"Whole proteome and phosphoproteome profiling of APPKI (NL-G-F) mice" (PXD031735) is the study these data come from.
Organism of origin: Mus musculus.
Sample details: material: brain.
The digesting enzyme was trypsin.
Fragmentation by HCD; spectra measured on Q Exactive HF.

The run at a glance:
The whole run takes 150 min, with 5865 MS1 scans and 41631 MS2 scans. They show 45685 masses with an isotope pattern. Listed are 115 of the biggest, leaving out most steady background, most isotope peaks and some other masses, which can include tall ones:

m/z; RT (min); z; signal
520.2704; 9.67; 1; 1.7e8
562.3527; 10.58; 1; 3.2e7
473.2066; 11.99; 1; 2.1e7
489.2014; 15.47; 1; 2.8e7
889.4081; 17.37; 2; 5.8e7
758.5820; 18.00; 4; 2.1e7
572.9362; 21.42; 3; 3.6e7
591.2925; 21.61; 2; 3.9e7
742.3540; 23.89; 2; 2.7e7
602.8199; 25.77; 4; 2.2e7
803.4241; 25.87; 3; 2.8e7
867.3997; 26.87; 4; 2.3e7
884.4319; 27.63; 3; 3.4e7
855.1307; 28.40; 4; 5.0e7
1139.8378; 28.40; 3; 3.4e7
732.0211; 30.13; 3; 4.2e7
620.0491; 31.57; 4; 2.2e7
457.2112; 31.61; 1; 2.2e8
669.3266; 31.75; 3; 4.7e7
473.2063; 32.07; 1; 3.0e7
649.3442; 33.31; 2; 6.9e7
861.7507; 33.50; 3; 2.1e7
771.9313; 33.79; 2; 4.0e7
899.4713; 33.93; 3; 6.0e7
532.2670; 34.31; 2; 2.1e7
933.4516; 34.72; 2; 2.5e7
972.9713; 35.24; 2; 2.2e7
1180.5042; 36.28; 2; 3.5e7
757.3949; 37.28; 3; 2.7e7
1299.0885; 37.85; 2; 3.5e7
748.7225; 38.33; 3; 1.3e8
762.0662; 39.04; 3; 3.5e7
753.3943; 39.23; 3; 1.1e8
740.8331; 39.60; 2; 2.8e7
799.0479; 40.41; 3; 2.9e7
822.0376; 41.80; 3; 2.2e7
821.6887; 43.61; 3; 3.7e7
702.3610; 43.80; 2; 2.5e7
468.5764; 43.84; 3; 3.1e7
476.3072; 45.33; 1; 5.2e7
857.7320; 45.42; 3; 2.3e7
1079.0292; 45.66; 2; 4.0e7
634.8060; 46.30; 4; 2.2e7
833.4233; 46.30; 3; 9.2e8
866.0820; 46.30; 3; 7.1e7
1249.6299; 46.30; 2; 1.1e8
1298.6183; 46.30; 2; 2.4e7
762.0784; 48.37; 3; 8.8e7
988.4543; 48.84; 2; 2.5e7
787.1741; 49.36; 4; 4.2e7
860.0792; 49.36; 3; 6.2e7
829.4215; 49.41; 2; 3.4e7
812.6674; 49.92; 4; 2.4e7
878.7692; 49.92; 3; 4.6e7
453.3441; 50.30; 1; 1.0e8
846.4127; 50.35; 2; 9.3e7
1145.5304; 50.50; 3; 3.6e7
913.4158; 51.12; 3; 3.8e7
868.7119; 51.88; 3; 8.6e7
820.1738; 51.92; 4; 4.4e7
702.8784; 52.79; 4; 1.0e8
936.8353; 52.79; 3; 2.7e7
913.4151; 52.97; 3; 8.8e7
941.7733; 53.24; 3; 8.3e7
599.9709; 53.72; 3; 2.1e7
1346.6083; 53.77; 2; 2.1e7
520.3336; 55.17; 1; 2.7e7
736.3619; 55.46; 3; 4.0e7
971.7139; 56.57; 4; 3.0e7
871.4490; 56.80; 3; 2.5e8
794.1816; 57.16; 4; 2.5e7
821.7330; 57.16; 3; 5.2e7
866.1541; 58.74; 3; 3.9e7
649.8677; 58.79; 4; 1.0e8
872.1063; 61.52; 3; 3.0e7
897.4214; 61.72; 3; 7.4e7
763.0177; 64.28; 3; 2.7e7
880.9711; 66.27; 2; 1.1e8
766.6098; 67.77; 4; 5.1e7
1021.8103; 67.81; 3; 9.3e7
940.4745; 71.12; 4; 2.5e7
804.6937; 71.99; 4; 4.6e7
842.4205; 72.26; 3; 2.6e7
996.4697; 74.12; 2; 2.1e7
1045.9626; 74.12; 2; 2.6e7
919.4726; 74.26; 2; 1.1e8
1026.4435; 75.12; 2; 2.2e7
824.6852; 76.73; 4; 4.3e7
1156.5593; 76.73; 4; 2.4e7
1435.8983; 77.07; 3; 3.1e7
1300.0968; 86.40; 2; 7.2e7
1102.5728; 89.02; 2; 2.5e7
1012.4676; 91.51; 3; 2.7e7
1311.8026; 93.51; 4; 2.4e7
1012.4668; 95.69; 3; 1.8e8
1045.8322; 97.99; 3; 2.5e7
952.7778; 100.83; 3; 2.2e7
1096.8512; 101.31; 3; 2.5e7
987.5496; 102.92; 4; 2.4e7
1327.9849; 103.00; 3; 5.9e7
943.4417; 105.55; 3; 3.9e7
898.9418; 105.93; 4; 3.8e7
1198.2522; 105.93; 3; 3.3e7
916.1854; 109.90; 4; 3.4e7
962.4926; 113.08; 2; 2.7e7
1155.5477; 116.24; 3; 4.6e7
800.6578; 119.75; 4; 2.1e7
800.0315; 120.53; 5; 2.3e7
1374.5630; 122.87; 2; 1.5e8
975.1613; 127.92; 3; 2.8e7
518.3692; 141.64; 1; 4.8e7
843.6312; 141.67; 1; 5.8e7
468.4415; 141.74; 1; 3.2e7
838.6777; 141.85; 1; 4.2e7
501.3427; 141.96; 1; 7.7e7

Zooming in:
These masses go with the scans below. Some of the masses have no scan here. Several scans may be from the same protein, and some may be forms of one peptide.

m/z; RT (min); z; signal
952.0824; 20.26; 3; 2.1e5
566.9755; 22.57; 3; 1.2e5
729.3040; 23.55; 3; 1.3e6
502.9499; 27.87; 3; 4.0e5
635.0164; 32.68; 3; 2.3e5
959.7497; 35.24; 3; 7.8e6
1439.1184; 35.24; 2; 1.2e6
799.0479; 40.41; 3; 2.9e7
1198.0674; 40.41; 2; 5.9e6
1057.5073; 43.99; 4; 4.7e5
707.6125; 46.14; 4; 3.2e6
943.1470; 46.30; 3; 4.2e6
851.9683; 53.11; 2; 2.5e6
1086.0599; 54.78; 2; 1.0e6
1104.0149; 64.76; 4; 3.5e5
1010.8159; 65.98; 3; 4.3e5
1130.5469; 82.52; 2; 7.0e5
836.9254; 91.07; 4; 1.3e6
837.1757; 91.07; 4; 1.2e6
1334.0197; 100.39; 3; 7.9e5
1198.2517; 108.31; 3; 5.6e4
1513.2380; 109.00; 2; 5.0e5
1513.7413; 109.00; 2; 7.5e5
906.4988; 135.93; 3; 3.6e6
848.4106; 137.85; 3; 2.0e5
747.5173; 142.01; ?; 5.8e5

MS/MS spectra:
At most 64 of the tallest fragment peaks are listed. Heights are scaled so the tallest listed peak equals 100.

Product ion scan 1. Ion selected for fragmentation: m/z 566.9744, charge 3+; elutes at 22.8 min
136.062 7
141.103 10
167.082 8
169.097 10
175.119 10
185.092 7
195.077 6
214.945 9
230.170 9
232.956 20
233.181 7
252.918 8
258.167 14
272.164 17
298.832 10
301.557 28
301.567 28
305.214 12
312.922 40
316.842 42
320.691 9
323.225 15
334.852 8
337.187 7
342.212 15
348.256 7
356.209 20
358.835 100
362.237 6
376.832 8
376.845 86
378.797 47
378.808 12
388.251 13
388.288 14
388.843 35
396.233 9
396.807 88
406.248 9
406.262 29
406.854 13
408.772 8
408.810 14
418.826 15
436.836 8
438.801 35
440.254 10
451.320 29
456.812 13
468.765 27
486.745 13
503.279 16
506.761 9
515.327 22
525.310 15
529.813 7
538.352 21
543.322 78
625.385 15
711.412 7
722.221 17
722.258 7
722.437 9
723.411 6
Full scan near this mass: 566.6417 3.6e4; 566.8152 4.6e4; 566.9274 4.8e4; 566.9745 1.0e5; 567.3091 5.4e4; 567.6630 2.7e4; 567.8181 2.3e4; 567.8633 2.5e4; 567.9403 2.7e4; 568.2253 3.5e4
Proposed peptide: (tmtpro)-THPAVS(ph)PSSK(tmtpro) (very strong)
Source protein: Ankyrin-2 (Ank2, Q8C8R3)
Marked peaks: 451.32 [y1+], 538.35 [y2+], 625.39 [y3+], 722.44 [y4+], 406.26 [b1+], 543.32 [b2+], 272.16 [b2++], 320.69 [b3++], 711.41 [b4+], 356.21 [b4++], 396.23 [y5-H3PO4++], 529.81 [y8-H3PO4++], 525.31 [b2-H2O+], 440.25 [b6-H3PO4++], 515.33 [a2+], 305.21 [intact tag]

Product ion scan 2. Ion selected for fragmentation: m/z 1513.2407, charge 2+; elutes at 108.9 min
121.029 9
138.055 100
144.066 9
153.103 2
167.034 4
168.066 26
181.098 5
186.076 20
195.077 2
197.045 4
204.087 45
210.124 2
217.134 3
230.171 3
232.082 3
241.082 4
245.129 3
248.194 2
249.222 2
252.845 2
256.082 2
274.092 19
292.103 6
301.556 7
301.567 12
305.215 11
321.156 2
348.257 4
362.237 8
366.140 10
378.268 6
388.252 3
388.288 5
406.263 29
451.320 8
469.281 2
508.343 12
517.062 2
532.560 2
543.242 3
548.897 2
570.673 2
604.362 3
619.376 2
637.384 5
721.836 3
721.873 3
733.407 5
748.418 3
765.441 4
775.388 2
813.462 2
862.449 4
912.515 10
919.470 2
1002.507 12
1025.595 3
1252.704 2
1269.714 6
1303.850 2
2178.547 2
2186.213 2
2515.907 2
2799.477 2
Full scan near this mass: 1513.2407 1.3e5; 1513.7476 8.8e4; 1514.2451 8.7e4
Proposed peptide: (tmtpro)-TPTEEGT(ph)PTSEQNPFLFQEGK(tmtpro) (strong); (tmtpro)-TPTEEGTPTS(ph)EQNPFLFQEGK(tmtpro) (very weak)
Positional isomers that this scan does not fully resolve.
Source protein: Ankyrin-2 (Ank2, Q8C8R3)
Marked peaks, assuming the first: 451.32 [y1+], 508.34 [y2+], 637.38 [y3+], 765.44 [y4+], 912.52 [y5+], 1025.60 [y6+], 1269.71 [y8+], 406.26 [b1+], 604.36 [b3+], 733.41 [b4+], 862.45 [b5+], 919.47 [b6+], 619.38 [y3-H2O+], 748.42 [y4-NH3+], 1002.51 [b7-H3PO4+], 378.27 [a1+], 543.24 [internal PTSEQ], 305.22 [intact tag]

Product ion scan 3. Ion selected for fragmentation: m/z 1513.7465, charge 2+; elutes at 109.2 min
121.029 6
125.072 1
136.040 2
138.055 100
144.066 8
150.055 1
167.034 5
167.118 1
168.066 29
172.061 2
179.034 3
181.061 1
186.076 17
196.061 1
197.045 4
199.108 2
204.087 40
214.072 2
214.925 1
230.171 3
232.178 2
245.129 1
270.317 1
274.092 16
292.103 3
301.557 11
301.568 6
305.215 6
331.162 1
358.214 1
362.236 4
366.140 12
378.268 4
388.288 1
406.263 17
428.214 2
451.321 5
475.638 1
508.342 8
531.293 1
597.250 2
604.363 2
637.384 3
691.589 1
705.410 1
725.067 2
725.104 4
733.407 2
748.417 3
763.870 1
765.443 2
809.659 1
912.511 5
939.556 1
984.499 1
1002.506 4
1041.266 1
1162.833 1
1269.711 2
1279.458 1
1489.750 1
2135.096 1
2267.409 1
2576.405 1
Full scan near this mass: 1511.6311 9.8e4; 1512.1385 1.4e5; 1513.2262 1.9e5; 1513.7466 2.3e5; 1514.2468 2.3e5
Proposed peptide: (tmtpro)-TPTEEGT(ph)PTSEQNPFLFQEGK(tmtpro) picked at isotope +1 (weak); (tmtpro)-TPTEEGTPTS(ph)EQNPFLFQEGK(tmtpro) picked at isotope +1 (very weak); (tmtpro)-TPTEEGTPT(ph)SEQNPFLFQEGK(tmtpro) picked at isotope +1 (very weak)
Positional isomers that this scan does not fully resolve.
Source protein: Ankyrin-2 (Ank2, Q8C8R3)
Marked peaks, assuming the first: 451.32 [y1+], 508.34 [y2+], 637.38 [y3+], 765.44 [y4+], 912.51 [y5+], 1269.71 [y8+], 406.26 [b1+], 604.36 [b3+], 733.41 [b4+], 748.42 [y4-NH3+], 1002.51 [b7-H3PO4+], 378.27 [a1+], 705.41 [a4+], 305.22 [intact tag]

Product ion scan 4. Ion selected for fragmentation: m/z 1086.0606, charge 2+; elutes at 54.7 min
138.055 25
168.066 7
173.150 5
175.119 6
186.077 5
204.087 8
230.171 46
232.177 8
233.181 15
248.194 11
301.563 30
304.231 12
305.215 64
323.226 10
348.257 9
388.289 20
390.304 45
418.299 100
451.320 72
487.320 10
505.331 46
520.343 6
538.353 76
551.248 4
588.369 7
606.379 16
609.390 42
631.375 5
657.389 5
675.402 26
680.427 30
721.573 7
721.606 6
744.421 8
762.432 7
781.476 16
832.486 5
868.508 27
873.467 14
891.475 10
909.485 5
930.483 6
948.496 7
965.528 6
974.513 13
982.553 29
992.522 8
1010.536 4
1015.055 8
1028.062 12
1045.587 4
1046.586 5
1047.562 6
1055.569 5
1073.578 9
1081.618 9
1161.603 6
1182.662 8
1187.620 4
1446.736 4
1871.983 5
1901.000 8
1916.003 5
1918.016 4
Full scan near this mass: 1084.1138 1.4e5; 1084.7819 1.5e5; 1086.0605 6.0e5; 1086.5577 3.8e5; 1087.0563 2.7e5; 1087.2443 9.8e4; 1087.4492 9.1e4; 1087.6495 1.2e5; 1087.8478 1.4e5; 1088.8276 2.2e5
Proposed peptide: (tmtpro)-LSTS(ph)SETVNSTAASK(tmtpro) (weak); (tmtpro)-LSTSS(ph)ETVNSTAASK(tmtpro) (very weak); (tmtpro)-LSTSSET(ph)VNSTAASK(tmtpro) (very weak)
Positional isomers that this scan does not fully resolve.
Source protein: Neuronal tyrosine-phosphorylated phosphoinositide-3-kinase adapter 2 (Nyap2, Q8BM65)
Marked peaks, assuming the first: 451.32 [y1+], 538.35 [y2+], 609.39 [y3+], 680.43 [y4+], 781.48 [y5+], 868.51 [y6+], 982.55 [y7+], 1081.62 [y8+], 1182.66 [y9+], 418.30 [b1+], 505.33 [b2+], 606.38 [b3+], 520.34 [y2-H2O+], 965.53 [y7-NH3+], 487.32 [b2-H2O+], 588.37 [b3-H2O+], 675.40 [b4-H3PO4+], 762.43 [b5-H3PO4+], 891.48 [b6-H3PO4+], 992.52 [b7-H3PO4+], 390.30 [a1+], 305.22 [intact tag]

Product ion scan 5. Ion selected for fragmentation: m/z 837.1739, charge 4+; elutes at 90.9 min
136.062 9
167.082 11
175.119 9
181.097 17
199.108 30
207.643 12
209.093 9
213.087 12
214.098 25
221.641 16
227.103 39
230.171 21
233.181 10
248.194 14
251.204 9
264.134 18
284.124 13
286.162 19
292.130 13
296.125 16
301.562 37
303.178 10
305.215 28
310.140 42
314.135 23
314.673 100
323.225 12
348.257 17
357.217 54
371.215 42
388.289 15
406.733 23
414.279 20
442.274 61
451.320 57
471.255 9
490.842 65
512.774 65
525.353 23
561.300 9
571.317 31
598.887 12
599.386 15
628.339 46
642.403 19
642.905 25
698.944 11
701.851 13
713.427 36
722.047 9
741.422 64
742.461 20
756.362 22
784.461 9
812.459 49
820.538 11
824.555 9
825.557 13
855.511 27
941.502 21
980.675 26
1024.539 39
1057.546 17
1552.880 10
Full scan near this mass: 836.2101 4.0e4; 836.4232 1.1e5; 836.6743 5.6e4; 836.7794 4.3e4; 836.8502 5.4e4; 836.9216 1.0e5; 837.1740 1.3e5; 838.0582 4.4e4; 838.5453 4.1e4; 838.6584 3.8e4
Proposed peptide: (tmtpro)-HEGLAET(ph)PETSPESLSFS(ph)PK(tmtpro)K(tmtpro) picked at isotope +2 (strong)
Source protein: Ankyrin-2 (Ank2, Q8C8R3)
Marked peaks: 451.32 [y1+], 980.68 [y3+], 490.84 [y3++], 442.27 [b1+], 221.64 [b1++], 571.32 [b2+], 286.16 [b2++], 628.34 [b3+], 314.67 [b3++], 741.42 [b4+], 371.22 [b4++], 812.46 [b5+], 406.73 [b5++], 941.50 [b6+], 471.26 [b6++], 525.35 [y4-H3PO4++], 598.89 [y5-H3PO4++], 642.40 [y6-H3PO4++], 698.94 [y7-H3PO4++], 742.46 [y8-H3PO4++], 855.51 [y10-H3PO4++], 1024.54 [b7-H3PO4+], 512.77 [b7-H3PO4++], 561.30 [b8-H3PO4++], 414.28 [a1+], 713.43 [a4+], 784.46 [a5+], 199.11 [internal PE-CO], 209.09 [internal PE-H2O], 227.10 [internal PE], 296.13 [internal SPE-H2O], 314.14 [internal SPE], 305.22 [intact tag], 599.39 [y5-H3PO4++ M+1], 642.91 [y6-H3PO4++ M+1]

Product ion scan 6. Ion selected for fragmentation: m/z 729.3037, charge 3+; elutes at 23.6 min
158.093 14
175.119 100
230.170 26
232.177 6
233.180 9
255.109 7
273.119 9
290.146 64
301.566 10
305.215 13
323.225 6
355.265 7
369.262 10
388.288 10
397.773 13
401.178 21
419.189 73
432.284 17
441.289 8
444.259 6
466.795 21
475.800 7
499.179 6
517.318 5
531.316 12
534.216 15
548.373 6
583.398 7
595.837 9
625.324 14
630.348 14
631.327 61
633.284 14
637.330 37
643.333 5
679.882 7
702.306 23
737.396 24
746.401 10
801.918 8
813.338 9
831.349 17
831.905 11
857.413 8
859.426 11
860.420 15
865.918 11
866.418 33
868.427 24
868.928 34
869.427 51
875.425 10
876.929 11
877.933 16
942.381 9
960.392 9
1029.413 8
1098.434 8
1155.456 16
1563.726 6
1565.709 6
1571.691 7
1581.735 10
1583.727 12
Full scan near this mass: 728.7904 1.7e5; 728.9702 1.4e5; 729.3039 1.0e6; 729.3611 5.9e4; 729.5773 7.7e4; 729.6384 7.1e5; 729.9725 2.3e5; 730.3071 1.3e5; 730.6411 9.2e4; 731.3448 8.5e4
Proposed peptide: (tmtpro)-K(tmtpro)GS(ph)S(ph)EES(ph)VDEDR (very strong)
Source protein: Ankyrin-2 (Ank2, Q8C8R3)
Marked peaks: 175.12 [y1+], 290.15 [y2+], 419.19 [y3+], 534.22 [y4+], 633.28 [y5+], 369.26 [b1++], 397.77 [b2++], 158.09 [y1-NH3+], 273.12 [y2-NH3+], 401.18 [y3-H2O+], 702.31 [y6-H3PO4+], 831.35 [y7-H3PO4+], 960.39 [y8-H3PO4+], 432.28 [b3-H3PO4++], 305.22 [intact tag]

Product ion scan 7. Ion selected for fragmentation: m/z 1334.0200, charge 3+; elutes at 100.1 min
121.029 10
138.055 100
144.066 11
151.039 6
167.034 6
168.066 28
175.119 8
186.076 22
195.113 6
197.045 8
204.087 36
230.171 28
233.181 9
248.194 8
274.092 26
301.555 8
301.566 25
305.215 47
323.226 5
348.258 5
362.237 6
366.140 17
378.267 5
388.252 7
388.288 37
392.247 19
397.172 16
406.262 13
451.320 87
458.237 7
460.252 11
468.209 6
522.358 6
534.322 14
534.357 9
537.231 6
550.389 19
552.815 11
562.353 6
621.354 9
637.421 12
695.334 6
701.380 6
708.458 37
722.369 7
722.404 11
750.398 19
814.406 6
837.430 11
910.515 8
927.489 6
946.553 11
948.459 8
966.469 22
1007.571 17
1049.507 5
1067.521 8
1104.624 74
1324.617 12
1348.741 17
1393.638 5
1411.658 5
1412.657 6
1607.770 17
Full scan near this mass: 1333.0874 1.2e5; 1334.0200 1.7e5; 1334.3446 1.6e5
Proposed peptide: (tmtpro)-TQSESETQESLT(ph)PSEVTK(tmtpro)PFPPSDASVK(tmtpro) picked at isotope +1 (moderate); (tmtpro)-TQSESETQESLTPS(ph)EVTK(tmtpro)PFPPSDASVK(tmtpro) picked at isotope +1 (very weak); (tmtpro)-TQSESETQESLTPSEVT(ph)K(tmtpro)PFPPSDASVK(tmtpro) picked at isotope +1 (very weak)
Positional isomers that this scan does not fully resolve.
Source protein: Ankyrin-2 (Ank2, Q8C8R3)
Marked peaks, assuming the first: 451.32 [y1+], 550.39 [y2+], 637.42 [y3+], 708.46 [y4+], 910.52 [y6+], 1007.57 [y7+], 1104.62 [y8+], 552.82 [y8++], 1348.74 [y10+], 406.26 [b1+], 534.32 [b2+], 621.35 [b3+], 750.40 [b4+], 837.43 [b5+], 966.47 [b6+], 1067.52 [b7+], 1324.62 [b9+], 1411.66 [b10+], 948.46 [b6-H2O+], 1049.51 [b7-H2O+], 1393.64 [b10-H2O+], 1607.77 [b12-H3PO4+], 378.27 [a1+], 722.40 [a4+], 195.11 [internal PP], 397.17 [internal PPSD], 468.21 [internal PPSDA], 534.36 [internal TK(tmtpro)], 946.55 [internal PSEVTK(tmtpro)], 305.22 [intact tag], 1412.66 [b10+ M+1]

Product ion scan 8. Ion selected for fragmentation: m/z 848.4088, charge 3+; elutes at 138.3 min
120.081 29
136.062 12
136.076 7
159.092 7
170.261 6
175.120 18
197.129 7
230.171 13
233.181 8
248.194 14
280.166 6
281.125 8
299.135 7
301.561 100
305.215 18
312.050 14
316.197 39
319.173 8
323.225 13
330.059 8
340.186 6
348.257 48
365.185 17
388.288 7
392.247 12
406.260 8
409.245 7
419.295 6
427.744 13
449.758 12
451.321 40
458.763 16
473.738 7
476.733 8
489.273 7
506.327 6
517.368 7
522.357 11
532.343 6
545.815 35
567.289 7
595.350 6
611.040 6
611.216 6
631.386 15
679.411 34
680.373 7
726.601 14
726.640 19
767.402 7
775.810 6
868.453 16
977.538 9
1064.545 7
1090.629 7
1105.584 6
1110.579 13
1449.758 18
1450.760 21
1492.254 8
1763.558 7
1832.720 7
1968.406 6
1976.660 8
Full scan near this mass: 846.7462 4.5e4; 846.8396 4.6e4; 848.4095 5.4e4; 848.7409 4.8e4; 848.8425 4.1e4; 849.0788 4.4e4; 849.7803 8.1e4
Proposed peptide: (tmtpro)-SRT(ph)PTS(ph)PLEELTSLFTSGR (strong); (tmtpro)-SRT(ph)PT(ph)SPLEELTSLFTSGR (very weak)
Positional isomers that this scan does not fully resolve.
Source protein: Neuronal tyrosine-phosphorylated phosphoinositide-3-kinase adapter 2 (Nyap2, Q8BM65)
Marked peaks, assuming the first: 175.12 [y1+], 319.17 [y3+], 567.29 [y5+], 680.37 [y6+], 767.40 [y7+], 868.45 [y8+], 1110.58 [y10+], 1449.76 [y13+], 392.25 [b1+], 365.19 [b3++], 631.39 [b3-H3PO4+], 316.20 [b3-H3PO4++], 340.19 [internal PLE], 120.08 [immonium F], 305.22 [intact tag], 1450.76 [y13+ M+1]

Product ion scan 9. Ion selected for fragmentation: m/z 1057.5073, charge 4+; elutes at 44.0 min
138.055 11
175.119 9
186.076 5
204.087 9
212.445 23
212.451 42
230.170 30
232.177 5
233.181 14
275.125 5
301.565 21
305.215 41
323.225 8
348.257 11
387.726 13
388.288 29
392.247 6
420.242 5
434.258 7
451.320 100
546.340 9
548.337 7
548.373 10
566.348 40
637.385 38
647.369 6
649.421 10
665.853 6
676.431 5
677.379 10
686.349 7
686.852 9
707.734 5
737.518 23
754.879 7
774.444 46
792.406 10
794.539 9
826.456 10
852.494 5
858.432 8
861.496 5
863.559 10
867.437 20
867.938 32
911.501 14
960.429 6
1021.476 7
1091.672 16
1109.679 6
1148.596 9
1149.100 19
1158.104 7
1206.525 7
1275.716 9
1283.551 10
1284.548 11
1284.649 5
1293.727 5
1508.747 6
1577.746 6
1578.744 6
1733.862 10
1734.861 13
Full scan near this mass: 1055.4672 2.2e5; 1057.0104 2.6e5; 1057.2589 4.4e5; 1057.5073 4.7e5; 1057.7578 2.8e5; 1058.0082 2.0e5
Proposed peptide: (tmtpro)-K(tmtpro)GS(ph)LDS(ph)DNDDEK(tmtpro)DPQHSSNATHHADK(tmtpro) picked at isotope +2 (strong); (tmtpro)-K(tmtpro)GS(ph)LDS(ph)DN(deam)DDEK(tmtpro)DPQHSSNATHHADK(tmtpro) picked at isotope +1 (very weak)
The 1 Da shift has two readings: isotope or deamidation.
Source protein: Anion exchange protein (Slc4a4, E9Q8N8)
Marked peaks, assuming the first: 451.32 [y1+], 566.35 [y2+], 637.39 [y3+], 774.44 [y4+], 387.73 [y4++], 911.50 [y5+], 686.35 [y10++], 1508.75 [y11+], 754.88 [y11++], 1733.86 [y13+], 867.44 [y13++], 737.52 [b1+], 794.54 [b2+], 548.34 [y2-H2O+], 858.43 [y13-H2O++], 863.56 [b3-H3PO4+], 1091.67 [b5-H3PO4+], 546.34 [b5-H3PO4++], 275.13 [internal HH], 677.38 [internal DEK(tmtpro)], 792.41 [internal DDEK(tmtpro)], 305.22 [intact tag], 686.85 [y10++ M+1], 867.94 [y13++ M+1], 1734.86 [y13+ M+1]

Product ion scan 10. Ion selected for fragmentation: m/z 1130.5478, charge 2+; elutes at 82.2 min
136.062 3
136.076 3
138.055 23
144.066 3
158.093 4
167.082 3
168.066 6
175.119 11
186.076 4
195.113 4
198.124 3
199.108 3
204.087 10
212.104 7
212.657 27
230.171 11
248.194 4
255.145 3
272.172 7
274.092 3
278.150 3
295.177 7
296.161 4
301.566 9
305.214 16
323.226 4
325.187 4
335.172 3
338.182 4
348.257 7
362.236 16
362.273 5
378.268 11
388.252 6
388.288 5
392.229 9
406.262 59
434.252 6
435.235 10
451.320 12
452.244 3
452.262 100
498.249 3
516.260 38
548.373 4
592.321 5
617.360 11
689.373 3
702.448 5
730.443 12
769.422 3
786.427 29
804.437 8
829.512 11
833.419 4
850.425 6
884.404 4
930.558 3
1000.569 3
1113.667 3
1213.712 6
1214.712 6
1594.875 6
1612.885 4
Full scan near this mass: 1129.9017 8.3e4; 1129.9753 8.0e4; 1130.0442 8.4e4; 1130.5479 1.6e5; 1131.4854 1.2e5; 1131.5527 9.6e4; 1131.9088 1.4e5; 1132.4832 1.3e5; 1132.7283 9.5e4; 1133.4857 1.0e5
Proposed peptide: (tmtpro)-TPNIVTTVT(ph)PPGT(ph)PPM(ox)R picked at isotope +1 (moderate); (tmtpro)-TPNIVTT(ph)VTPPGT(ph)PPM(ox)R picked at isotope +1 (very weak)
Positional isomers that this scan does not fully resolve.
Source protein: Kinase suppressor of Ras 2 (Ksr2, Q3UVC0)
Marked peaks, assuming the first: 175.12 [y1+], 516.26 [y4+], 406.26 [b1+], 617.36 [b3+], 730.44 [b4+], 829.51 [b5+], 930.56 [b6+], 158.09 [y1-NH3+], 452.26 [y4-CH4SO+], 498.25 [y4-H2O+], 850.43 [y8-H3PO4+], 884.40 [y8-CH4SO+], 1213.71 [b9-H3PO4+], 378.27 [a1+], 702.45 [a4+], 325.19 [internal PNI], 305.21 [intact tag], 1214.71 [b9-H3PO4+ M+1]

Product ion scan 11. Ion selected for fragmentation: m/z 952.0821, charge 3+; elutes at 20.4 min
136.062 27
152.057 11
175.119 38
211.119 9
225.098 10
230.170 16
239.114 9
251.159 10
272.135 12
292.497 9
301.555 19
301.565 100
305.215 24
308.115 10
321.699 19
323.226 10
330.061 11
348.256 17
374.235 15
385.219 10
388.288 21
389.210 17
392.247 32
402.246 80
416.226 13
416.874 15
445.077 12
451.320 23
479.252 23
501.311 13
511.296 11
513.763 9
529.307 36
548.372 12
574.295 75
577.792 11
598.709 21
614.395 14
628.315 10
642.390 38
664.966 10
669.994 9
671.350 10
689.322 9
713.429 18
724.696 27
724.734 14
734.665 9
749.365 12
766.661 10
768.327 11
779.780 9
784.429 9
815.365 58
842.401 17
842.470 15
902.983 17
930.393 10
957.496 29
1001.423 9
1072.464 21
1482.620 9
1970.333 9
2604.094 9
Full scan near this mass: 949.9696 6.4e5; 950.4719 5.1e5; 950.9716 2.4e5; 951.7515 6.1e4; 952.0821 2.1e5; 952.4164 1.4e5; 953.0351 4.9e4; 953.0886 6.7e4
Proposed peptide: (tmtpro)-SHLAEDSQTHSADAADGS(ph)DGDLNR picked at isotope +1 (very strong)
Source protein: Ankyrin-2 (Ank2, Q8C8R3)
Marked peaks: 175.12 [y1+], 402.25 [y3+], 574.30 [y5+], 689.32 [y6+], 392.25 [b1+], 529.31 [b2+], 642.39 [b3+], 321.70 [b3++], 713.43 [b4+], 842.47 [b5+], 957.50 [b6+], 479.25 [b6++], 749.37 [b11++], 842.40 [b13++], 272.14 [y2-NH3+], 385.22 [y3-NH3+], 815.37 [y8-H3PO4+], 930.39 [y9-H3PO4+], 1001.42 [y10-H3PO4+], 1072.46 [y11-H3PO4+], 1482.62 [y15-H3PO4+], 511.30 [b2-H2O+], 513.76 [b7-H2O++], 577.79 [b8-H2O++], 628.32 [b9-H2O++], 501.31 [a2+], 614.40 [a3+], 211.12 [internal TH-CO], 225.10 [internal HS], 239.11 [internal TH], 305.22 [intact tag]

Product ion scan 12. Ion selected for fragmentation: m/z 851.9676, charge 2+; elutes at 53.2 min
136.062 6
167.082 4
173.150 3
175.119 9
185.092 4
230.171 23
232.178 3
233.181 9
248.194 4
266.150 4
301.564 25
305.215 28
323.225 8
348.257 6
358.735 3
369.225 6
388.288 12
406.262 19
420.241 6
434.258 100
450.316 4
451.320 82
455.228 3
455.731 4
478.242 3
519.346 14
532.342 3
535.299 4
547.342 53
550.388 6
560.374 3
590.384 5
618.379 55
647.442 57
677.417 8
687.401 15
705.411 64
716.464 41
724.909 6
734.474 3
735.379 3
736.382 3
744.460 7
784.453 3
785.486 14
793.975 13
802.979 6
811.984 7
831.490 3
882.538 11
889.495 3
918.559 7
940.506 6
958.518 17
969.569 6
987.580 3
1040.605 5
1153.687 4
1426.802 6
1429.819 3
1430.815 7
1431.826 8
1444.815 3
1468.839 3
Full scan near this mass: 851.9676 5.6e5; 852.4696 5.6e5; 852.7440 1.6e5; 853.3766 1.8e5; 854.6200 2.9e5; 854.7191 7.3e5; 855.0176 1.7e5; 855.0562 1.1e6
Proposed peptide: (tmtpro)-EIASPSS(ph)PVK(tmtpro) (very strong)
Source protein: Ankyrin-2 (Ank2, Q8C8R3)
Marked peaks: 451.32 [y1+], 550.39 [y2+], 647.44 [y3+], 434.26 [b1+], 547.34 [b2+], 618.38 [b3+], 705.41 [b4+], 889.50 [b6+], 716.46 [y4-H3PO4+], 987.58 [y7-H3PO4+], 687.40 [b4-H2O+], 784.45 [b5-H2O+], 958.52 [b7-H3PO4+], 406.26 [a1+], 519.35 [a2+], 590.38 [a3+], 677.42 [a4+], 802.98 [precursor-H3PO4++], 167.08 [internal SP-H2O], 185.09 [internal SP], 305.22 [intact tag]

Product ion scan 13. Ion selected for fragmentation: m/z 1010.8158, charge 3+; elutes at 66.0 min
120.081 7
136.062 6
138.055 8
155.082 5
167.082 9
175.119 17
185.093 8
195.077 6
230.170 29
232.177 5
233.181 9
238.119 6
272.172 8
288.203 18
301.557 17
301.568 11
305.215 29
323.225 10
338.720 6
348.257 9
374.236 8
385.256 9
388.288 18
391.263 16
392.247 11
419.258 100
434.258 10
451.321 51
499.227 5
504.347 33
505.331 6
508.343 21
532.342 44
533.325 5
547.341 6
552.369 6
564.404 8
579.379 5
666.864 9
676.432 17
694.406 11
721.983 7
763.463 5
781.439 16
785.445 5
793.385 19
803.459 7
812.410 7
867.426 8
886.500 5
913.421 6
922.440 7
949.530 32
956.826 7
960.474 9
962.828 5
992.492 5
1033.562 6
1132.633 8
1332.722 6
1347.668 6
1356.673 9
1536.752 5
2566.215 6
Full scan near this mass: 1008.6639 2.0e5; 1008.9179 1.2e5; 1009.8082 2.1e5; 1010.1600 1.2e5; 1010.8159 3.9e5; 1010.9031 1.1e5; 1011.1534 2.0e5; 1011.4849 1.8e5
Proposed peptide: (tmtpro)-NLPSSM(ox)FVSSDDASRS(ph)PASGEGK(tmtpro) (moderate); (tmtpro)-NLPSSM(ox)FVSSDDAS(ph)RSPASGEGK(tmtpro) (very weak)
Positional isomers that this scan does not fully resolve.
Source protein: Lariat debranching enzyme (Dbr1, Q923B1)
Marked peaks, assuming the first: 451.32 [y1+], 508.34 [y2+], 694.41 [y4+], 781.44 [y5+], 949.53 [y7+], 419.26 [b1+], 532.34 [b2+], 803.46 [b5+], 1332.72 [y11-H3PO4+], 666.86 [y11-H3PO4++], 785.45 [b5-H2O+], 886.50 [b6-CH4SO+], 1033.56 [b7-CH4SO+], 1132.63 [b8-CH4SO+], 1536.75 [b12-CH4SO+], 391.26 [a1+], 504.35 [a2+], 167.08 [internal PS-H2O], 185.09 [internal PS], 120.08 [immonium F], 305.22 [intact tag]

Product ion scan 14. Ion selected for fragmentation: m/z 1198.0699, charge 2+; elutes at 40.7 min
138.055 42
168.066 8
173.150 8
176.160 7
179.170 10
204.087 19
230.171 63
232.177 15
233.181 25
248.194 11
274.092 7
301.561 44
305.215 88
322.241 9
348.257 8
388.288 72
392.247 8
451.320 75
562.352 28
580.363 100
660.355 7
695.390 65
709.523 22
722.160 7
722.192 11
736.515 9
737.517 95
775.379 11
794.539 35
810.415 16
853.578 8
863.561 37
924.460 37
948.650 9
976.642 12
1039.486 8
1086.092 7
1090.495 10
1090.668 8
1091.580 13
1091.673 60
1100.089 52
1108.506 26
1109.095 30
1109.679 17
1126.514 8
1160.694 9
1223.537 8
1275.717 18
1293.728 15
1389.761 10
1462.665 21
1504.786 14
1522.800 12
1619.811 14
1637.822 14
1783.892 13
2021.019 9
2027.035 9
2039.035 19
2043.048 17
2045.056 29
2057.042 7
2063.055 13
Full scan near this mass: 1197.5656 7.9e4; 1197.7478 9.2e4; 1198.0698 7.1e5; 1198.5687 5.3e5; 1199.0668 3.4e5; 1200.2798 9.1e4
Proposed peptide: (tmtpro)-K(tmtpro)GS(ph)LDS(ph)DNDDEK(tmtpro) (very strong)
Source protein: Anion exchange protein (Slc4a4, E9Q8N8)
Marked peaks: 451.32 [y1+], 580.36 [y2+], 695.39 [y3+], 810.42 [y4+], 924.46 [y5+], 1039.49 [y6+], 737.52 [b1+], 794.54 [b2+], 562.35 [y2-H2O+], 1108.51 [y7-H3PO4+], 1223.54 [y8-H3PO4+], 863.56 [b3-H3PO4+], 976.64 [b4-H3PO4+], 1091.67 [b5-H3PO4+], 709.52 [a1+], 305.22 [intact tag]

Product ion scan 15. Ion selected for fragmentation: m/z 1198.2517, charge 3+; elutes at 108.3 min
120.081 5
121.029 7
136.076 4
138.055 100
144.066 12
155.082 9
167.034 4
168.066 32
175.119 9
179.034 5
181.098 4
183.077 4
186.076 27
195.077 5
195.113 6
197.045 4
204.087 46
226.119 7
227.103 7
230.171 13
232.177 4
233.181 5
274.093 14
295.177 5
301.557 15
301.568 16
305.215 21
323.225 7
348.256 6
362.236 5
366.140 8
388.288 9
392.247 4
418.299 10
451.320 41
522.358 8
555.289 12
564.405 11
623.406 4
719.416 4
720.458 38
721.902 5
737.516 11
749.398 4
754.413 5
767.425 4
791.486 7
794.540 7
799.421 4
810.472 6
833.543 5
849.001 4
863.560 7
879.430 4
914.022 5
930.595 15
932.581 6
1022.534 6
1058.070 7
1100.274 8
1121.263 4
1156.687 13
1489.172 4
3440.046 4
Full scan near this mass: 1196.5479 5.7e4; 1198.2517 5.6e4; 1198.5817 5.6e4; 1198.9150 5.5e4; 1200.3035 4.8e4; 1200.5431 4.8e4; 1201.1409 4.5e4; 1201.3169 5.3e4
Proposed peptide: (tmtpro)-K(tmtpro)GS(ph)S(ph)EES(ph)VDEDRGLVPEPLPTAK(tmtpro) (strong)
Source protein: Ankyrin-2 (Ank2, Q8C8R3)
Marked peaks: 451.32 [y1+], 522.36 [y2+], 623.41 [y3+], 720.46 [y4+], 833.54 [y5+], 930.60 [y6+], 1156.69 [y8+], 791.49 [y12++], 849.00 [y13++], 737.52 [b1+], 794.54 [b2+], 863.56 [b3-H3PO4+], 305.22 [intact tag]

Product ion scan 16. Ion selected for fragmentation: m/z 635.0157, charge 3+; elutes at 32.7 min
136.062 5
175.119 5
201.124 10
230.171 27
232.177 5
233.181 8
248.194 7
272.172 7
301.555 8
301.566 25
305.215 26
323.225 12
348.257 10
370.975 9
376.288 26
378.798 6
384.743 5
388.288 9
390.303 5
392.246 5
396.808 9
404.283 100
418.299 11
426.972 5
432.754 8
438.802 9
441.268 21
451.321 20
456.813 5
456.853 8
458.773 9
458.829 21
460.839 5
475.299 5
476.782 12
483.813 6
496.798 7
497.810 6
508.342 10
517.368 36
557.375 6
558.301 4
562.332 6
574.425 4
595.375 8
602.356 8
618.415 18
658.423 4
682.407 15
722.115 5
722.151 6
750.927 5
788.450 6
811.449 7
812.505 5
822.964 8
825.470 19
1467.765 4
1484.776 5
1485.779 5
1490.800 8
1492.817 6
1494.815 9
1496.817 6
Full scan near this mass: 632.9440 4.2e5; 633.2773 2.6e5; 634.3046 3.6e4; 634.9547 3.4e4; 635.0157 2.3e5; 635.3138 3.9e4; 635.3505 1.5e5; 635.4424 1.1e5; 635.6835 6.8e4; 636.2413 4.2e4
Proposed peptide: (tmtpro)-LRTHS(ph)IESSGK(tmtpro) (very strong)
Source protein: Dual specificity mitogen-activated protein kinase kinase 4 (Map2k4, P47809)
Marked peaks: 451.32 [y1+], 508.34 [y2+], 595.38 [y3+], 682.41 [y4+], 811.45 [y5+], 418.30 [b1+], 812.51 [b4+], 557.38 [b2-NH3+], 658.42 [b3-NH3+], 441.27 [b5-H3PO4++], 497.81 [b6-H3PO4++], 562.33 [b7-H3PO4++], 390.30 [a1+], 602.36 [precursor-H3PO4+++], 305.22 [intact tag]

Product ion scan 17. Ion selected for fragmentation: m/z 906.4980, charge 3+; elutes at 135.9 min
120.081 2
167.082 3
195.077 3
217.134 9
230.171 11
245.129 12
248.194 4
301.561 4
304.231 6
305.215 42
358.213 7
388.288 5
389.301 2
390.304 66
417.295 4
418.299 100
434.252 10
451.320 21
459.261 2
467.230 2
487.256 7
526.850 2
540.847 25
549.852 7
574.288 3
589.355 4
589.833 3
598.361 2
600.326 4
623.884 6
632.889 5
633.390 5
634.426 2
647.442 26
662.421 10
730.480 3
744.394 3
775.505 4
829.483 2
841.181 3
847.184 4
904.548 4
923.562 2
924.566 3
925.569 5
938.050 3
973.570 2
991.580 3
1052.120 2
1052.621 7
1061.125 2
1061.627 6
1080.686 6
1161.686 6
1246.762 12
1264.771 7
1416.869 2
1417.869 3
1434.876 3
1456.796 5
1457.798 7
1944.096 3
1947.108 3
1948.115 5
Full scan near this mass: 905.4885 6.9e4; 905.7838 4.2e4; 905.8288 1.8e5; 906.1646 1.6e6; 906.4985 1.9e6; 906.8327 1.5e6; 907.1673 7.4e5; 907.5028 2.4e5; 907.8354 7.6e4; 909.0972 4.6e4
Proposed peptide: (tmtpro)-IPFLES(ph)LGLPSPPRT(ph)PVK(tmtpro) picked at isotope +1 (moderate); (tmtpro)-IPFLESLGLPS(ph)PPRT(ph)PVK(tmtpro) picked at isotope +1 (very weak)
Positional isomers that this scan does not fully resolve.
Source protein: Anion exchange protein (Slc4a4, E9Q8N8)
Marked peaks, assuming the first: 451.32 [y1+], 647.44 [y3+], 589.83 [y7++], 418.30 [b1+], 662.42 [b3+], 775.51 [b4+], 904.55 [b5+], 730.48 [y4-H3PO4+], 1080.69 [y7-H3PO4+], 540.85 [y7-H3PO4++], 1264.77 [y9-H3PO4+], 632.89 [y9-H3PO4++], 1434.88 [y11-H3PO4+], 973.57 [b6-H3PO4+], 390.30 [a1+], 634.43 [a3+], 217.13 [internal PF-CO], 245.13 [internal PF], 358.21 [internal PFL], 487.26 [internal PFLE], 120.08 [immonium F], 305.22 [intact tag], 633.39 [y9-H3PO4++ M+1]

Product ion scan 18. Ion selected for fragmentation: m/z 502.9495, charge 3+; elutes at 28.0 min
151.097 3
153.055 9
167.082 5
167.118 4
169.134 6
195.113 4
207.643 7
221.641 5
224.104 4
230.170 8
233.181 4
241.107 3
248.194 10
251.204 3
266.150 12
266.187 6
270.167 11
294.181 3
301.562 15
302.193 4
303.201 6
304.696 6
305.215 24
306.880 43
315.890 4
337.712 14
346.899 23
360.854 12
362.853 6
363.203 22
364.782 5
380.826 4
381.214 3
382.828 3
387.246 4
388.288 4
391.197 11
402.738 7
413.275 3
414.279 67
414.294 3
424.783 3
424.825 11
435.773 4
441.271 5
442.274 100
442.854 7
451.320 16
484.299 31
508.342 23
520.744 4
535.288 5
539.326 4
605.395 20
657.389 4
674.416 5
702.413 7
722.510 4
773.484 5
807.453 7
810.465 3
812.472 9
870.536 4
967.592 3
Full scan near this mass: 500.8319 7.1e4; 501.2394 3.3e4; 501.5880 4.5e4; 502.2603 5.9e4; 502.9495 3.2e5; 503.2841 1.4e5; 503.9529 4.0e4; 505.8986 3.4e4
Proposed peptide: (tmtpro)-HPPVS(ph)PGK(tmtpro) (strong)
Source protein: Ankyrin-2 (Ank2, Q8C8R3)
Marked peaks: 451.32 [y1+], 508.34 [y2+], 605.40 [y3+], 303.20 [y3++], 442.27 [b1+], 221.64 [b1++], 539.33 [b2+], 270.17 [b2++], 674.42 [y4-H3PO4+], 337.71 [y4-H3PO4++], 773.48 [y5-H3PO4+], 387.25 [y5-H3PO4++], 870.54 [y6-H3PO4+], 435.77 [y6-H3PO4++], 967.59 [y7-H3PO4+], 484.30 [y7-H3PO4++], 402.74 [b5-H3PO4++], 414.28 [a1+], 167.12 [internal PP-CO], 195.11 [internal PP], 294.18 [internal PPV], 305.22 [intact tag]

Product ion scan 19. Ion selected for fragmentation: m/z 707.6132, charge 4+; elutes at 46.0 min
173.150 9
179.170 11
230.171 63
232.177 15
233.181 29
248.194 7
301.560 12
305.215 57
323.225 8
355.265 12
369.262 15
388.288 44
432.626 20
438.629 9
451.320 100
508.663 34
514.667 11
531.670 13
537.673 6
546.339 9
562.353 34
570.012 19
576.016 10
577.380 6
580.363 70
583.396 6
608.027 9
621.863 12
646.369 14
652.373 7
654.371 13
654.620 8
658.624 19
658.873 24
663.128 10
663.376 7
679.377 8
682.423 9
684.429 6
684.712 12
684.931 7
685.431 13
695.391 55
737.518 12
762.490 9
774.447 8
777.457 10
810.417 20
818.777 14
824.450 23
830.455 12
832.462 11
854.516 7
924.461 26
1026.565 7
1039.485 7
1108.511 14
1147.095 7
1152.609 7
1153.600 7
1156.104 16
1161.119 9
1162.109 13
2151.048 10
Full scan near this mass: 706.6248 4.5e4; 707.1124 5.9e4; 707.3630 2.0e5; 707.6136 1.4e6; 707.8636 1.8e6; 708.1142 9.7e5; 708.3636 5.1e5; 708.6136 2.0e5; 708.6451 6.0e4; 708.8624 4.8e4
Compared with scan 14, this peptide measures about 432.30 Da heavier. Shared peaks include scan 14's b1+, y1+, y2+, y3+, y4+, y5+ and y6+.
Proposed peptide: (tmtpro)-K(tmtpro)K(tmtpro)GS(ph)LDS(ph)DNDDEK(tmtpro) (very strong)
Source protein: Anion exchange protein (Slc4a4, E9Q8N8)
Marked peaks: 451.32 [y1+], 580.36 [y2+], 695.39 [y3+], 810.42 [y4+], 924.46 [y5+], 1039.49 [y6+], 737.52 [b1+], 369.26 [b1++], 562.35 [y2-H2O+], 1108.51 [y7-H3PO4+], 762.49 [b6-H3PO4++], 305.22 [intact tag]

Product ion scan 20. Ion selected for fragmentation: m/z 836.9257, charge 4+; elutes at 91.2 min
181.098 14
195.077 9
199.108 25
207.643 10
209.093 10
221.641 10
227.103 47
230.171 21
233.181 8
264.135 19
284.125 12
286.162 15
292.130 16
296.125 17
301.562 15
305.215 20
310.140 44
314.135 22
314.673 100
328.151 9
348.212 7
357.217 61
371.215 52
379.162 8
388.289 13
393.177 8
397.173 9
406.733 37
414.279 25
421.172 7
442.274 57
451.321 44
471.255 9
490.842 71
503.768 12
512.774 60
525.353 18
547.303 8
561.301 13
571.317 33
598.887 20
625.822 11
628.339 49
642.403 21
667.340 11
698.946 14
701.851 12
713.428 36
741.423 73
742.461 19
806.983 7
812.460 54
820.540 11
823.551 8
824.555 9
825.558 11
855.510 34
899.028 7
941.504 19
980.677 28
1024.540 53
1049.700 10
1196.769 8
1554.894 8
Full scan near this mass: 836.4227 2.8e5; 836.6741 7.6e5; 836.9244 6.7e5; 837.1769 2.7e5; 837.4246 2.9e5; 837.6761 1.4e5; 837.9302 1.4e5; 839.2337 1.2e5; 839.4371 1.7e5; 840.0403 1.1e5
Proposed peptide: (tmtpro)-HEGLAET(ph)PETSPESLSFS(ph)PK(tmtpro)K(tmtpro) picked at isotope +1 (very strong)
Source protein: Ankyrin-2 (Ank2, Q8C8R3)
Marked peaks: 451.32 [y1+], 980.68 [y3+], 490.84 [y3++], 442.27 [b1+], 221.64 [b1++], 571.32 [b2+], 286.16 [b2++], 628.34 [b3+], 314.67 [b3++], 741.42 [b4+], 371.22 [b4++], 812.46 [b5+], 406.73 [b5++], 941.50 [b6+], 471.26 [b6++], 1049.70 [y4-H3PO4+], 525.35 [y4-H3PO4++], 1196.77 [y5-H3PO4+], 598.89 [y5-H3PO4++], 642.40 [y6-H3PO4++], 698.95 [y7-H3PO4++], 742.46 [y8-H3PO4++], 806.98 [y9-H3PO4++], 855.51 [y10-H3PO4++], 899.03 [y11-H3PO4++], 1024.54 [b7-H3PO4+], 512.77 [b7-H3PO4++], 561.30 [b8-H3PO4++], 625.82 [b9-H3PO4++], 414.28 [a1+], 713.43 [a4+], 199.11 [internal PE-CO], 209.09 [internal PE-H2O], 227.10 [internal PE], 296.13 [internal SPE-H2O], 310.14 [internal PET-H2O], 314.14 [internal SPE], 328.15 [internal PET], 305.22 [intact tag]

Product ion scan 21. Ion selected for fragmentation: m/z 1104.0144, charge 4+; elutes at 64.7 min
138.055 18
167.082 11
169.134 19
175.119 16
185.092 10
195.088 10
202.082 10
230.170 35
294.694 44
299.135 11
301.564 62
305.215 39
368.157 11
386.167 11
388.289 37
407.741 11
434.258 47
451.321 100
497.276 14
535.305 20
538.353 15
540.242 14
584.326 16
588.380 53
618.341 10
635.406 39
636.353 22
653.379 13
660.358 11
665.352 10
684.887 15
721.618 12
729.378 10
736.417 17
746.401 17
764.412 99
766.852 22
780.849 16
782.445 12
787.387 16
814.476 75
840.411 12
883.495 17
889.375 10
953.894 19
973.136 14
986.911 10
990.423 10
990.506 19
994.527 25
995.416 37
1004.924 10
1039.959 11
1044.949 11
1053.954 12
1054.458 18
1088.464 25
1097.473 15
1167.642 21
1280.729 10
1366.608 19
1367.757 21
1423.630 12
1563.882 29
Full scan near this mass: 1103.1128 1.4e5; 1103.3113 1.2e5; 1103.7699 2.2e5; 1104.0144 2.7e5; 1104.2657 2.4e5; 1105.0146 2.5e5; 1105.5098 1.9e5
Proposed peptide: (tmtpro)-ETTQPETC(cam)DGHGC(cam)ETVSPSNSATPVSLGVQS(ph)PEHK(tmtpro) picked at isotope +1 (very strong)
Source protein: Ankyrin-2 (Ank2, Q8C8R3)
Marked peaks: 451.32 [y1+], 588.38 [y2+], 294.69 [y2++], 814.48 [y4+], 407.74 [y4++], 434.26 [b1+], 535.31 [b2+], 636.35 [b3+], 764.41 [b4+], 990.51 [b6+], 1366.61 [b9+], 1423.63 [b10+], 780.85 [b11++], 889.38 [b13++], 953.89 [b14++], 1053.95 [b16++], 1097.47 [b17++], 883.50 [y5-H3PO4+], 1167.64 [y8-H3PO4+], 584.33 [y8-H3PO4++], 1280.73 [y9-H3PO4+], 1367.76 [y10-H3PO4+], 1563.88 [y12-H3PO4+], 782.45 [y12-H3PO4++], 618.34 [b3-H2O+], 746.40 [b4-H2O+], 995.42 [b15-H2O++], 1044.95 [b16-H2O++], 1088.46 [b17-H2O++], 736.42 [a4+], 167.08 [internal SP-H2O], 185.09 [internal SP], 195.09 [internal GH], 202.08 [internal SN], 299.14 [internal PSN], 386.17 [internal SPSN], 305.22 [intact tag], 1054.46 [b16++ M+1]

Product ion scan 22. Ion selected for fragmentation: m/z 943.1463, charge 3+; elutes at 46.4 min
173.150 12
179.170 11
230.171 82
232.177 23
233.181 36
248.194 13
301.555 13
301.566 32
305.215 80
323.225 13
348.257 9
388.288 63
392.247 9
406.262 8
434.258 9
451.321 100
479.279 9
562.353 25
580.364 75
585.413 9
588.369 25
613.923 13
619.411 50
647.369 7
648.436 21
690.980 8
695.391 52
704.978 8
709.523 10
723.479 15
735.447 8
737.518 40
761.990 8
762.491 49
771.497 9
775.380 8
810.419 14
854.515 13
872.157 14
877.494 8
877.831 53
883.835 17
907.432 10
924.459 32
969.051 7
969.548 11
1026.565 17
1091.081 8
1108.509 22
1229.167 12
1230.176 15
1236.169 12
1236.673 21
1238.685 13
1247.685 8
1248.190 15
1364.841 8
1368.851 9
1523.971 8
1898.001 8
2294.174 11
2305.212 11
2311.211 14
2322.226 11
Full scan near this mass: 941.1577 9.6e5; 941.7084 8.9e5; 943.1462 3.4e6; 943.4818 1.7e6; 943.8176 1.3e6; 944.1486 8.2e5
The same neutral mass as scan 19, in a different charge state and at about the same time. The peaks in common include scan 19's b1+, y1+, y2+, y3+, y4+ and y5+.
Proposed peptide: (tmtpro)-K(tmtpro)K(tmtpro)GS(ph)LDS(ph)DNDDEK(tmtpro) (very strong)
Source protein: Anion exchange protein (Slc4a4, E9Q8N8)
Marked peaks: 451.32 [y1+], 580.36 [y2+], 695.39 [y3+], 810.42 [y4+], 924.46 [y5+], 737.52 [b1+], 585.41 [b2++], 613.92 [b3++], 562.35 [y2-H2O+], 907.43 [y5-NH3+], 1108.51 [y7-H3PO4+], 648.44 [b4-H3PO4++], 704.98 [b5-H3PO4++], 1523.97 [b6-H3PO4+], 762.49 [b6-H3PO4++], 709.52 [a1+], 305.22 [intact tag]

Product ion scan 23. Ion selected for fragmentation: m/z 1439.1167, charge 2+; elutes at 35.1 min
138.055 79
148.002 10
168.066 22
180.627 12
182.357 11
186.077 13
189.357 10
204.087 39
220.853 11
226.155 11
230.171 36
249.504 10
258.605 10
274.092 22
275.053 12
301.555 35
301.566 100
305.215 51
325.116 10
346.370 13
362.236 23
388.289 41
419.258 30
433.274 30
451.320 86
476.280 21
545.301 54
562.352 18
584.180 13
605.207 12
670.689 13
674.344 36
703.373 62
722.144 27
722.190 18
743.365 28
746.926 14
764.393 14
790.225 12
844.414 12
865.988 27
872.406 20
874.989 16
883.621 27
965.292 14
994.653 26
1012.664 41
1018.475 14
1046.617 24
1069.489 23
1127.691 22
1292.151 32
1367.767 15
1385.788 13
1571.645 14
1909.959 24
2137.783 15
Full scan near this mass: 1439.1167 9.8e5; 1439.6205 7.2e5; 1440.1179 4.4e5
Proposed peptide: (tmtpro)-GGGS(ph)ES(ph)EQS(ph)EEEDEK(tmtpro)K(tmtpro) (strong)
Source protein: AP-3 complex subunit beta-2 (Ap3b2, Q9JME5)
Marked peaks: 451.32 [y1+], 883.62 [y2+], 1012.66 [y3+], 1127.69 [y4+], 1385.79 [y6+], 362.24 [b1+], 419.26 [b2+], 476.28 [b3+], 994.65 [y3-H2O+], 1367.77 [y6-H2O+], 545.30 [b4-H3PO4+], 674.34 [b5-H3PO4+], 305.22 [intact tag]

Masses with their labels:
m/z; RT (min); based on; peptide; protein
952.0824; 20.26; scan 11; (tmtpro)-SHLAEDSQTHSADAADGS(ph)DGDLNR picked at isotope +1; Ank2
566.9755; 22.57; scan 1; (tmtpro)-THPAVS(ph)PSSK(tmtpro); Ank2
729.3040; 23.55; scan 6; (tmtpro)-K(tmtpro)GS(ph)S(ph)EES(ph)VDEDR; Ank2
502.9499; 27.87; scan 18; (tmtpro)-HPPVS(ph)PGK(tmtpro); Ank2
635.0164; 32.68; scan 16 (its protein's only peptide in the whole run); (tmtpro)-LRTHS(ph)IESSGK(tmtpro); Map2k4 (rests on one peptide)
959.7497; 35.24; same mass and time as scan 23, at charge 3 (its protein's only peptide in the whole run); (tmtpro)-GGGS(ph)ES(ph)EQS(ph)EEEDEK(tmtpro)K(tmtpro); Ap3b2 (rests on one peptide)
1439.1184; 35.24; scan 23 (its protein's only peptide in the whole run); (tmtpro)-GGGS(ph)ES(ph)EQS(ph)EEEDEK(tmtpro)K(tmtpro); Ap3b2 (rests on one peptide)
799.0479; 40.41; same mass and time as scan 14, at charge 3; (tmtpro)-K(tmtpro)GS(ph)LDS(ph)DNDDEK(tmtpro); Slc4a4
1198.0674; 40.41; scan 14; (tmtpro)-K(tmtpro)GS(ph)LDS(ph)DNDDEK(tmtpro); Slc4a4
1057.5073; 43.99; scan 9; (tmtpro)-K(tmtpro)GS(ph)LDS(ph)DNDDEK(tmtpro)DPQHSSNATHHADK(tmtpro) picked at isotope +2; Slc4a4
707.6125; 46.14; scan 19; (tmtpro)-K(tmtpro)K(tmtpro)GS(ph)LDS(ph)DNDDEK(tmtpro); Slc4a4
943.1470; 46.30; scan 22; (tmtpro)-K(tmtpro)K(tmtpro)GS(ph)LDS(ph)DNDDEK(tmtpro); Slc4a4
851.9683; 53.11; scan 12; (tmtpro)-EIASPSS(ph)PVK(tmtpro); Ank2
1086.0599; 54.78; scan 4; (tmtpro)-LSTS(ph)SETVNSTAASK(tmtpro) (site uncertain); Nyap2
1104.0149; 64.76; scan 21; (tmtpro)-ETTQPETC(cam)DGHGC(cam)ETVSPSNSATPVSLGVQS(ph)PEHK(tmtpro) picked at isotope +1; Ank2
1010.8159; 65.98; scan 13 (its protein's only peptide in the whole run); (tmtpro)-NLPSSM(ox)FVSSDDASRS(ph)PASGEGK(tmtpro) (site uncertain); Dbr1 (rests on one peptide)
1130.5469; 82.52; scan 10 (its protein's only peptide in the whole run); (tmtpro)-TPNIVTTVT(ph)PPGT(ph)PPM(ox)R picked at isotope +1 (site uncertain); Ksr2 (rests on one peptide)
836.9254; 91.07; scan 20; (tmtpro)-HEGLAET(ph)PETSPESLSFS(ph)PK(tmtpro)K(tmtpro) picked at isotope +1; Ank2
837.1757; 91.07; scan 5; (tmtpro)-HEGLAET(ph)PETSPESLSFS(ph)PK(tmtpro)K(tmtpro) picked at isotope +2; Ank2
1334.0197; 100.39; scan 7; (tmtpro)-TQSESETQESLT(ph)PSEVTK(tmtpro)PFPPSDASVK(tmtpro) picked at isotope +1 (site uncertain); Ank2
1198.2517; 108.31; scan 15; (tmtpro)-K(tmtpro)GS(ph)S(ph)EES(ph)VDEDRGLVPEPLPTAK(tmtpro); Ank2
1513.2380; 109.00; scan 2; (tmtpro)-TPTEEGT(ph)PTSEQNPFLFQEGK(tmtpro) (site uncertain); Ank2
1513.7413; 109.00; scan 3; (tmtpro)-TPTEEGT(ph)PTSEQNPFLFQEGK(tmtpro) picked at isotope +1 (site uncertain); Ank2
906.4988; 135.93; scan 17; (tmtpro)-IPFLES(ph)LGLPSPPRT(ph)PVK(tmtpro) picked at isotope +1 (site uncertain); Slc4a4
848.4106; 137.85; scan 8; (tmtpro)-SRT(ph)PTS(ph)PLEELTSLFTSGR (site uncertain); Nyap2
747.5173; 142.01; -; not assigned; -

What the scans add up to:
- Scans 1, 2, 3, 5, 6, 7, 11, 12, 15, 18, 20 and 21: 10 peptides of Ankyrin-2 (Ank2, Q8C8R3). These scans cover residues 1697-1719, 1772-1781, 1885-1892, 2196-2216, 2322-2349, 2701-2759, 2821-2830 and 3044-3064 of its 3898 residues.
- Scans 4 and 8: 2 peptides of Neuronal tyrosine-phosphorylated phosphoinositide-3-kinase adapter 2 (Nyap2, Q8BM65). These scans cover residues 151-165 and 533-551 of its 682 residues.
- Scans 9, 14, 17, 19 and 22: 4 peptides of Anion exchange protein (Slc4a4, E9Q8N8). These scans cover residues 1023-1067 of its 1094 residues.